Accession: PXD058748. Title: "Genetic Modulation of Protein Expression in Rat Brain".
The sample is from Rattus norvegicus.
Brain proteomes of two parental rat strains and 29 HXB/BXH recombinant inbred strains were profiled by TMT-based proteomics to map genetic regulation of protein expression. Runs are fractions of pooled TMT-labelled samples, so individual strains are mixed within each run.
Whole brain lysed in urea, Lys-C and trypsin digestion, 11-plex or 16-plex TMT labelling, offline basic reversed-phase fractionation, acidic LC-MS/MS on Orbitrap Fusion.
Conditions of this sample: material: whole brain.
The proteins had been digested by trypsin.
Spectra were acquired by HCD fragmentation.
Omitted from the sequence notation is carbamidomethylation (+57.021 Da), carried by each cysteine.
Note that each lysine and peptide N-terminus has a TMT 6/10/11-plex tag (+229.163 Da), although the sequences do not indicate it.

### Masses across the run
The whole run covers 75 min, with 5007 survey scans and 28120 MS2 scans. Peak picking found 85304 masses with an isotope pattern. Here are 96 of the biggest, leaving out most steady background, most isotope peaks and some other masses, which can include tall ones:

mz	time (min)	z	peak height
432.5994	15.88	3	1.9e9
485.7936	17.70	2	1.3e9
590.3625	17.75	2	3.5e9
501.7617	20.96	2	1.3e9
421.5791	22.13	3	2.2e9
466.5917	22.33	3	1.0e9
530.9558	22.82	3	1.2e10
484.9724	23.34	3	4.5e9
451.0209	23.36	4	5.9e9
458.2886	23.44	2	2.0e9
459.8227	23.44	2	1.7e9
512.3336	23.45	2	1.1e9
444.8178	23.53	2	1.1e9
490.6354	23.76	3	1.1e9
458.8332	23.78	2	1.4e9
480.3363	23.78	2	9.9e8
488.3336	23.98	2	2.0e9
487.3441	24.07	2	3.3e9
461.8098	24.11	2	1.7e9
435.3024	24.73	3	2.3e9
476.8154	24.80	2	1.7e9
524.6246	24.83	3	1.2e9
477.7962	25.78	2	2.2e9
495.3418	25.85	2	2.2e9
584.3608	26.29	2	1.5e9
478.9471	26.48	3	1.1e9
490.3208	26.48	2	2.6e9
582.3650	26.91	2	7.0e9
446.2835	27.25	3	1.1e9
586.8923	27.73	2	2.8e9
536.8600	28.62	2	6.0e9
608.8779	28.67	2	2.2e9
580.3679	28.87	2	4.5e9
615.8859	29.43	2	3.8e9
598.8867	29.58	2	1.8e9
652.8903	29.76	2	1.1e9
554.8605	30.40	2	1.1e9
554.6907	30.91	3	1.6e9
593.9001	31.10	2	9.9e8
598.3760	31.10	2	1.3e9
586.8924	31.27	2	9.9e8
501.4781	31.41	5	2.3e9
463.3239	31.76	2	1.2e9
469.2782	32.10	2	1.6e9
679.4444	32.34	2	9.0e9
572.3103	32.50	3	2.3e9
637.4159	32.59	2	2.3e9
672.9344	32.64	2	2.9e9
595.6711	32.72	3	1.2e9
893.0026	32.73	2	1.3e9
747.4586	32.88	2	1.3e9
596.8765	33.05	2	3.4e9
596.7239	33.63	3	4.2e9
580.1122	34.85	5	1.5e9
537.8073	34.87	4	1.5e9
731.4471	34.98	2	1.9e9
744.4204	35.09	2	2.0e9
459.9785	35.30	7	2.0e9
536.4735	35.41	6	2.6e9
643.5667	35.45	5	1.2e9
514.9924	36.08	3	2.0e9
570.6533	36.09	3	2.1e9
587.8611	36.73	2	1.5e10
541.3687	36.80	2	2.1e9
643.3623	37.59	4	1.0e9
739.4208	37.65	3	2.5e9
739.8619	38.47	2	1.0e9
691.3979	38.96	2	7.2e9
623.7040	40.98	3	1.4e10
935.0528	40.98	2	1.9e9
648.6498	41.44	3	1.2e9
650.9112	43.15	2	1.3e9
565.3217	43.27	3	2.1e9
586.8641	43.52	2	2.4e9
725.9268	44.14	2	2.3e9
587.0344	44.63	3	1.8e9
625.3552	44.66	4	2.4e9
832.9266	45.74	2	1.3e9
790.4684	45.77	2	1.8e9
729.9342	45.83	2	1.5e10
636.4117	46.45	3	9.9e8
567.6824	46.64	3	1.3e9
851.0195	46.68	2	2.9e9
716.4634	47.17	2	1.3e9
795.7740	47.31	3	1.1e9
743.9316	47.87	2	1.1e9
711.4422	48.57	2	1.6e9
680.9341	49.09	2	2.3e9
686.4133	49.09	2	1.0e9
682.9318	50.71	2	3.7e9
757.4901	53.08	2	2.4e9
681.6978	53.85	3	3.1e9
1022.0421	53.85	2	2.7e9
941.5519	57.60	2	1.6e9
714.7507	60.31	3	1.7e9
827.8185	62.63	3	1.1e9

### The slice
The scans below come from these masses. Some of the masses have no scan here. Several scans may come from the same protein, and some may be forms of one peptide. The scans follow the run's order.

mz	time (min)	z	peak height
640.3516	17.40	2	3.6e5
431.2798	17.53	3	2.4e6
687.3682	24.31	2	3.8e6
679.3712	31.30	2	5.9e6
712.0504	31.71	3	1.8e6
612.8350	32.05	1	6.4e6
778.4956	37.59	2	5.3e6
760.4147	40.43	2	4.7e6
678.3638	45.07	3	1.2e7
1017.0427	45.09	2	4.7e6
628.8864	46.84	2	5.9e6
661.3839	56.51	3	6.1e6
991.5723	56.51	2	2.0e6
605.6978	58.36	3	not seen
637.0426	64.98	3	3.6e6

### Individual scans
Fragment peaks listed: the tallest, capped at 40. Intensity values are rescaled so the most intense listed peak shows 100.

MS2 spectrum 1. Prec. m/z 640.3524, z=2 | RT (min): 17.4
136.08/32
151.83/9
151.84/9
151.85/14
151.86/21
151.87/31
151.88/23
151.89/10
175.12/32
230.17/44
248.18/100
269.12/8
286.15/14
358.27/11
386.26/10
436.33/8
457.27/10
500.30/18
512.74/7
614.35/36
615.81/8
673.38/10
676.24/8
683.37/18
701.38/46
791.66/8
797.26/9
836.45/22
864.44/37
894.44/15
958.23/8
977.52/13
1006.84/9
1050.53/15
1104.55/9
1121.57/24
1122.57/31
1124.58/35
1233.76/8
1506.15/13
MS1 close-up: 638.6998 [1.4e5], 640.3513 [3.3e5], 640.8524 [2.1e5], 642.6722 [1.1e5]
Ion assignments: {"136.08": "immonium Y", "175.12": "y1", "230.17": "cleaved tag", "286.15": "y2-NH3", "358.27": "a2", "386.26": "b2", "500.30": "b3", "614.35": "b4", "673.38": "a5", "683.37": "b5-H2O", "701.38": "b5", "836.45": "a6", "864.44": "b6", "894.44": "y7", "977.52": "b7"}
Candidates:
- GVNNSYIQR [0.95]
From: cGMP-specific 3',5'-cyclic phosphodiesterase (Pde5a, O54735)

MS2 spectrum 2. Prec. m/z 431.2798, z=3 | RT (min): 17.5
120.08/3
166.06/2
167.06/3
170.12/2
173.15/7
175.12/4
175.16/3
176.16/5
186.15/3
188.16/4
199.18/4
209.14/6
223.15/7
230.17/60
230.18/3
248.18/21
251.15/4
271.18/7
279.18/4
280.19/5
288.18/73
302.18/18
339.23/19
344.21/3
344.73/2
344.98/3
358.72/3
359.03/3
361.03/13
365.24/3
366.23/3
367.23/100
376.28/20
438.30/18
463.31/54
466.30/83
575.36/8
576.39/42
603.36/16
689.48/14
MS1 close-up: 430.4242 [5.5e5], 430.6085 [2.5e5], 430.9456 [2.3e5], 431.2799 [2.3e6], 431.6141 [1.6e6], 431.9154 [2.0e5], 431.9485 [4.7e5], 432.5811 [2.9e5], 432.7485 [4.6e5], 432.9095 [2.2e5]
Ion assignments: {"223.15": "y2-H2O 2+", "230.17": "cleaved tag", "251.15": "internal HL", "280.19": "y3-NH3 2+", "302.18": "b3 2+", "339.23": "a1", "358.72": "b4 2+", "367.23": "b1", "376.28": "y1", "438.30": "a2", "463.31": "y2", "466.30": "b2", "575.36": "a3", "576.39": "y3", "603.36": "b3", "689.48": "y4"}
Candidates:
- HVHLLSK [0.99]
From: 1-phosphatidylinositol 4,5-bisphosphate phosphodiesterase delta-1 (Plcd1, P10688)

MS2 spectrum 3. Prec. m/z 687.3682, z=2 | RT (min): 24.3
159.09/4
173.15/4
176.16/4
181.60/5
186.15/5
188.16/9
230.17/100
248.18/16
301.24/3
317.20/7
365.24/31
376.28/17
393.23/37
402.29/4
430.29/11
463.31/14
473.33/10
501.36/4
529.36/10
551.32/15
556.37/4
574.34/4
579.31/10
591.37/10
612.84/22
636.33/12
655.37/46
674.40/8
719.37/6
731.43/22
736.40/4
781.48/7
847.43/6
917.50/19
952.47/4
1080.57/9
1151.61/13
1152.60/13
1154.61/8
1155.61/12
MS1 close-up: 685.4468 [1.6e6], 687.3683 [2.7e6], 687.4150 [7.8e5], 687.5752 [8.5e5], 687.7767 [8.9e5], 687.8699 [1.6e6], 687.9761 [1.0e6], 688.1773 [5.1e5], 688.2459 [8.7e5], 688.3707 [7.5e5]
Ion assignments: {"159.09": "immonium W", "230.17": "cleaved tag", "365.24": "a1", "376.28": "y1", "393.23": "b1", "463.31": "y2", "551.32": "a2", "574.34": "y3-NH3", "579.31": "b2", "591.37": "y3", "636.33": "b3", "655.37": "p-CH4SO 2+", "674.40": "y4-CH4SO", "719.37": "b4-CH4SO", "731.43": "y5-CH4SO", "847.43": "b5-CH4SO", "917.50": "y6-CH4SO"}
Candidates:
- YWGM(+15.99)QSK [0.99]
From: Phosphatidylinositol transfer protein, membrane-associated 2 (Pitpnm2, A0A8I6AUE0)

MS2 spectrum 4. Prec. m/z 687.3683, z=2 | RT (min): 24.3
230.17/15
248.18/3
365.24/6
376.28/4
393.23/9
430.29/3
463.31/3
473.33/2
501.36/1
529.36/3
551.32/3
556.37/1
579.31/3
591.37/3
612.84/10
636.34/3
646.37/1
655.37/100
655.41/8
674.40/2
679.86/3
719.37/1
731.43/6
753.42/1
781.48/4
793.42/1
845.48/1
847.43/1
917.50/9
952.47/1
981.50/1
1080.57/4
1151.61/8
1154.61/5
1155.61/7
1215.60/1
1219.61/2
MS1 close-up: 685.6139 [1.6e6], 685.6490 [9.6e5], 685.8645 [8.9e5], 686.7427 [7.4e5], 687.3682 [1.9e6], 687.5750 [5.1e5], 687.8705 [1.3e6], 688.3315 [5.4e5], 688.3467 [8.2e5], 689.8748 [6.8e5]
Same precursor as scan 3 and at about the same time. Shared peaks include scan 3's b1, b2, b3, y1, y2 and y3.
Ion assignments: {"230.17": "cleaved tag", "365.24": "a1", "376.28": "y1", "393.23": "b1", "463.31": "y2", "551.32": "a2", "579.31": "b2", "591.37": "y3", "636.34": "b3", "655.37": "p-CH4SO 2+", "674.40": "y4-CH4SO", "719.37": "b4-CH4SO", "731.43": "y5-CH4SO", "847.43": "b5-CH4SO", "917.50": "y6-CH4SO", "981.50": "y6"}
Candidates:
- YWGM(+15.99)QSK [0.90]
From: Phosphatidylinositol transfer protein, membrane-associated 2 (Pitpnm2, A0A8I6AUE0)

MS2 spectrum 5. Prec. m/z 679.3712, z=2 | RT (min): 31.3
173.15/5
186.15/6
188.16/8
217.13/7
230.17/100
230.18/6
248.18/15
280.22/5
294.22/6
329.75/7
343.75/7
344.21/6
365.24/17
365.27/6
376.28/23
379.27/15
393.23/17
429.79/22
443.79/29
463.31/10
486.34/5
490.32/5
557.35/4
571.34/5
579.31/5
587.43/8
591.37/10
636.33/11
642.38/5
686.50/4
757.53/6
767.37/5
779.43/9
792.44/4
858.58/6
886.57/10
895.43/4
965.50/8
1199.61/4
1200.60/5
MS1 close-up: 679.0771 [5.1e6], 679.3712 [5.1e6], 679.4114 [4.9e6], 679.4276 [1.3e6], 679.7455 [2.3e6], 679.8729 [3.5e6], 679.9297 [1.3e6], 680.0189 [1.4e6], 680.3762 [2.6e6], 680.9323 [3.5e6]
Compared with scan 3, the neutral mass is about 15.99 Da lighter. The peaks in common include that scan's b1, b2, b3, y1, y2 and y3.
Ion assignments: {"230.17": "cleaved tag", "365.24": "a1", "376.28": "y1", "393.23": "b1", "463.31": "y2", "579.31": "b2", "591.37": "y3", "636.33": "b3", "767.37": "b4", "779.43": "y5", "895.43": "b5", "965.50": "y6"}
Candidates:
- YWGMQSK [0.99]
From: Phosphatidylinositol transfer protein, membrane-associated 2 (Pitpnm2, A0A8I6AUE0)

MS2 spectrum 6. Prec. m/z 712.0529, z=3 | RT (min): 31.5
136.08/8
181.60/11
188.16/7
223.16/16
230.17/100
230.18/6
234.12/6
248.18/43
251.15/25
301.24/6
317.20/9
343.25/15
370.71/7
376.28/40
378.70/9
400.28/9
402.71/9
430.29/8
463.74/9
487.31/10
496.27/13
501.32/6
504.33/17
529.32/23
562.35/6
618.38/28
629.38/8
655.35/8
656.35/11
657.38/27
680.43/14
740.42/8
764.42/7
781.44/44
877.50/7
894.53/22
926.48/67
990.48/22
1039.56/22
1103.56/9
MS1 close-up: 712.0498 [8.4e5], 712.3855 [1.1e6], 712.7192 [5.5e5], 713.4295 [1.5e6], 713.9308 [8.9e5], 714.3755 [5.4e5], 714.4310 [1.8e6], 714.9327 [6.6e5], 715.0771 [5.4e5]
Ion assignments: {"136.08": "immonium Y", "223.16": "internal LH-CO", "230.17": "cleaved tag", "251.15": "internal LH", "343.25": "b1", "376.28": "y1", "400.28": "b2", "487.31": "y2-NH3", "501.32": "a3", "504.33": "y2", "529.32": "b3", "618.38": "y3", "629.38": "a4", "657.38": "b4", "740.42": "b5-CH4SO", "764.42": "y4-NH3", "781.44": "y4", "877.50": "y5-NH3", "894.53": "y5", "926.48": "b7-CH4SO", "990.48": "b7", "1039.56": "b8-CH4SO", "1103.56": "b8"}
Candidates:
- LGEQM(+15.99)ADLHLYNQK [0.99]
From: protein-ribulosamine 3-kinase (Fn3k, D3ZZU8)

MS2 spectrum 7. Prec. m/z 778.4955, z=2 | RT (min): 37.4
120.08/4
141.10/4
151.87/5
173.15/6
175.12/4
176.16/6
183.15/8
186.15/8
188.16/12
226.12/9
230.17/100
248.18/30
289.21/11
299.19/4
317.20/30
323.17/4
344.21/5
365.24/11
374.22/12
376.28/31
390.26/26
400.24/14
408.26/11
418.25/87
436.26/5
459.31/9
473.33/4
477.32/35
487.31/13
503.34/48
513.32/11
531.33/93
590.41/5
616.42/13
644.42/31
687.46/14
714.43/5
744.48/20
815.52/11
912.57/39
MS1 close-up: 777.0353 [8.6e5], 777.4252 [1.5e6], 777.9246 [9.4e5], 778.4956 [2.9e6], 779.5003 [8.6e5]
Ion assignments: {"226.12": "internal PAG", "230.17": "cleaved tag", "289.21": "a1", "317.20": "b1", "323.17": "internal PAGP", "376.28": "y1", "390.26": "a2", "400.24": "b2-H2O", "408.26": "y6 2+", "418.25": "b2", "436.26": "internal PAGPI", "459.31": "y2-H2O", "477.32": "y2", "503.34": "a3", "531.33": "b3", "590.41": "y3", "616.42": "a4", "644.42": "b4", "687.46": "y4", "744.48": "y5", "815.52": "y6", "912.57": "y7"}
Candidates:
- STLIPAGPITK [0.99]
From: Family with sequence similarity 117, member B (Fam117b, F1M8D5)

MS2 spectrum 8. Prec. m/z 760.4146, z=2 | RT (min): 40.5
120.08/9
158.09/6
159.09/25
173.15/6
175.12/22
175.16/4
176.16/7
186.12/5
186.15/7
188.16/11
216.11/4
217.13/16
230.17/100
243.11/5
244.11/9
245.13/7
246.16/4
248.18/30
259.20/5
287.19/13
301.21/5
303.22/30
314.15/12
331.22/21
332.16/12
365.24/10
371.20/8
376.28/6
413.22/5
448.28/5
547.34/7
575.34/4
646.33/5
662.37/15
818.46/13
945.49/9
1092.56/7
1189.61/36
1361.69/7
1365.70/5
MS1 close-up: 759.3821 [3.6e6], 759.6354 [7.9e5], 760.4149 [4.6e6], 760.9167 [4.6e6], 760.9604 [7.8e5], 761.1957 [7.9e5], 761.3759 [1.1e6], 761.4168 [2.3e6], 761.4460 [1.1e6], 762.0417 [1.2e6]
Ion assignments: {"120.08": "immonium F", "158.09": "y1-NH3", "159.09": "immonium W", "175.12": "y1", "216.11": "internal GW-CO", "217.13": "internal PF-CO", "230.17": "cleaved tag", "243.11": "internal QN", "244.11": "internal GW", "245.13": "internal PF", "303.22": "a1", "314.15": "internal PFS-H2O", "331.22": "b1", "332.16": "internal PFS", "371.20": "y3-NH3", "547.34": "a3", "575.34": "b3", "662.37": "b4", "818.46": "b6", "945.49": "y8", "1092.56": "y9", "1189.61": "y10"}
Candidates:
- TPFSVGWQNVR [0.99]
From: Contactin-3 (Cntn3, Q62682)

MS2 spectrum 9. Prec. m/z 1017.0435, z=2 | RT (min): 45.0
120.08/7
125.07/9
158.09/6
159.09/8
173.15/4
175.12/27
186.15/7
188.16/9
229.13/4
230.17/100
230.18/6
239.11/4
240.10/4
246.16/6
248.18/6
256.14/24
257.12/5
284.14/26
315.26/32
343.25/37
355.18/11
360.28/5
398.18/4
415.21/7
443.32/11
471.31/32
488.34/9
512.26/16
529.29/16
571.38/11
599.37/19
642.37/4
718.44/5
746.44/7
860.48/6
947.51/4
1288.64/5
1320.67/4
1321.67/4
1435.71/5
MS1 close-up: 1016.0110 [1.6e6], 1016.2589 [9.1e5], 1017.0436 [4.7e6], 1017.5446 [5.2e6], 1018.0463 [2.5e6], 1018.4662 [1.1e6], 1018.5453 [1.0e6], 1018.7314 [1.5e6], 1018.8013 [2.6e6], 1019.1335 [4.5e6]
Ion assignments: {"120.08": "immonium F", "158.09": "y1-NH3", "159.09": "immonium W", "175.12": "y1", "229.13": "y2-NH3", "230.17": "cleaved tag", "246.16": "y2", "256.14": "internal PW-CO", "257.12": "internal QQ", "284.14": "internal PW", "315.26": "a1", "343.25": "b1", "355.18": "internal PWA", "415.21": "y3-NH3", "443.32": "a2", "471.31": "b2", "512.26": "y4-NH3", "529.29": "y4", "571.38": "a3", "599.37": "b3", "642.37": "y5", "718.44": "a4", "746.44": "b4", "860.48": "b6", "947.51": "b7", "1320.67": "b12", "1321.67": "b12 13C"}
Candidates:
- LQQFGGSSTAGGALPWAR [0.99]
From: SH3 and multiple ankyrin repeat domains protein 1 (Shank1, Q9WV48)

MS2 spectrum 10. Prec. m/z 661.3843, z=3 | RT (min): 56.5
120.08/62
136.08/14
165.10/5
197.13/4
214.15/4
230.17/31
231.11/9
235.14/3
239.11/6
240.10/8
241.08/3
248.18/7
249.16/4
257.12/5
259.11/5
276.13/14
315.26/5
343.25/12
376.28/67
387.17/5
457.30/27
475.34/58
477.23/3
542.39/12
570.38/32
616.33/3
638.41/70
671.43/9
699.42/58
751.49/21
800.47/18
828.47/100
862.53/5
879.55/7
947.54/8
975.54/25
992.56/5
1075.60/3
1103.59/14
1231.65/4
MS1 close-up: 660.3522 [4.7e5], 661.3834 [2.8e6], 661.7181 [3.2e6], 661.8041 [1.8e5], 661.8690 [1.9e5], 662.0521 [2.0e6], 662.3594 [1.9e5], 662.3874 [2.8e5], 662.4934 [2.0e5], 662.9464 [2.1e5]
Ion assignments: {"120.08": "immonium F", "136.08": "immonium Y", "230.17": "cleaved tag", "257.12": "internal QQ", "276.13": "internal FQ", "315.26": "a1", "343.25": "b1", "376.28": "y1", "457.30": "b2", "475.34": "y2", "542.39": "a3", "570.38": "b3", "638.41": "y3", "671.43": "a4", "699.42": "b4", "751.49": "y4", "800.47": "a5", "828.47": "b5", "862.53": "y5-NH3", "879.55": "y5", "947.54": "a6", "975.54": "b6", "1075.60": "a7", "1103.59": "b7", "1231.65": "b8"}
Candidates:
- LNLEEFQQLYVK [0.99]
From: Visinin-like protein 1 (Vsnl1, P62762)

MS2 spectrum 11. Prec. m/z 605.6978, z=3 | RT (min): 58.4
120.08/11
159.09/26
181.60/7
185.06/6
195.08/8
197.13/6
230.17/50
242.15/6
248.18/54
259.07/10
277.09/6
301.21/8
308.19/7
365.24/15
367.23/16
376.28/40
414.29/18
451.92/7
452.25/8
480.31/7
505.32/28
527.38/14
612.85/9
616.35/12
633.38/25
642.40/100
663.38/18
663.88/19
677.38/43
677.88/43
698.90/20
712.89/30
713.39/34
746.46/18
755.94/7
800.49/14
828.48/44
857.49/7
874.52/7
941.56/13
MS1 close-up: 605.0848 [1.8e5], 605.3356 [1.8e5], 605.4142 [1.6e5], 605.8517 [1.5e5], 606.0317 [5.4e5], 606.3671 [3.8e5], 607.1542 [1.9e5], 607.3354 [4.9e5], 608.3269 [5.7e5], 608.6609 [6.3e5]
Ion assignments: {"159.09": "immonium W", "230.17": "cleaved tag", "242.15": "internal IQ", "301.21": "b1", "308.19": "y3-H2O 2+", "376.28": "y1", "414.29": "b2", "505.32": "y2", "527.38": "b3", "616.35": "y3-NH3", "633.38": "y3", "642.40": "b4", "746.46": "y4", "800.49": "a5", "828.48": "b5", "857.49": "y5-NH3", "874.52": "y5", "941.56": "b6"}
Candidates:
- ALIDWIQLQEK [0.99]
From: S-phase cyclin A-associated protein in the ER (Scaper, A0ABK0M1U7)

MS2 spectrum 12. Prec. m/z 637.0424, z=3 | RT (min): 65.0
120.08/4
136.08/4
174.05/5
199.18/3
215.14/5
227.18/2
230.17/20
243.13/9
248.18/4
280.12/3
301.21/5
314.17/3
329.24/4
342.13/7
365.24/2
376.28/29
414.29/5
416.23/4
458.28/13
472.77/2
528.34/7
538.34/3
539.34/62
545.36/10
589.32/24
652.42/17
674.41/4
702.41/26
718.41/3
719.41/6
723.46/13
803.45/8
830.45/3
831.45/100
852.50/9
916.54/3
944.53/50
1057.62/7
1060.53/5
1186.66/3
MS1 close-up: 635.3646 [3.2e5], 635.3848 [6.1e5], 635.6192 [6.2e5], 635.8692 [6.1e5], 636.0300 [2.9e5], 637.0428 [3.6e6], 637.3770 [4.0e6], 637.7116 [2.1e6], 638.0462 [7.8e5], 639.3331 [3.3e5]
Ion assignments: {"136.08": "immonium Y", "199.18": "internal II-CO", "215.14": "internal LE-CO", "227.18": "internal II", "230.17": "cleaved tag", "243.13": "internal LE", "314.17": "internal IEA", "329.24": "b1", "376.28": "y1", "458.28": "b2", "539.34": "y2", "589.32": "b3", "652.42": "y3", "674.41": "a4", "702.41": "b4", "723.46": "y4", "803.45": "a5", "831.45": "b5", "852.50": "y5", "916.54": "a6", "944.53": "b6", "1057.62": "b7", "1186.66": "b8"}
Candidates:
- VEMLEIIEAIYK [0.99]
From: Visinin-like protein 1 (Vsnl1, P62762)

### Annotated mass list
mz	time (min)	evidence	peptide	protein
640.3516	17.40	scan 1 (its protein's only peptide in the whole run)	GVNNSYIQR	Pde5a (rests on one peptide)
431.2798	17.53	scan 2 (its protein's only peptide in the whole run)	HVHLLSK	Plcd1 (rests on one peptide)
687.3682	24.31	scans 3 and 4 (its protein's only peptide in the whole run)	YWGM(+15.99)QSK	Pitpnm2 (rests on one peptide)
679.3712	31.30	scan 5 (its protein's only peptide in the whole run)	YWGMQSK	Pitpnm2 (rests on one peptide)
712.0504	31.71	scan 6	LGEQM(+15.99)ADLHLYNQK	Fn3k
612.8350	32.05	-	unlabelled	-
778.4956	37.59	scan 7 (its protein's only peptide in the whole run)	STLIPAGPITK	Fam117b (rests on one peptide)
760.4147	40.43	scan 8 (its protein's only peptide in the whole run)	TPFSVGWQNVR	Cntn3 (rests on one peptide)
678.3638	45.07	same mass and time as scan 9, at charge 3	LQQFGGSSTAGGALPWAR	Shank1
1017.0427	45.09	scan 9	LQQFGGSSTAGGALPWAR	Shank1
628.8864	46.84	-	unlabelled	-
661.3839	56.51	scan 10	LNLEEFQQLYVK	Vsnl1
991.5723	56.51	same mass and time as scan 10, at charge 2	LNLEEFQQLYVK	Vsnl1
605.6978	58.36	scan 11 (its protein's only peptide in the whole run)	ALIDWIQLQEK	Scaper (rests on one peptide)
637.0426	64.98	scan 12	VEMLEIIEAIYK	Vsnl1

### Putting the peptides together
- Scans 10 and 12: 2 peptides of Visinin-like protein 1 (Vsnl1, P62762). These scans cover residues 43-54 and 119-130 of its 191 residues.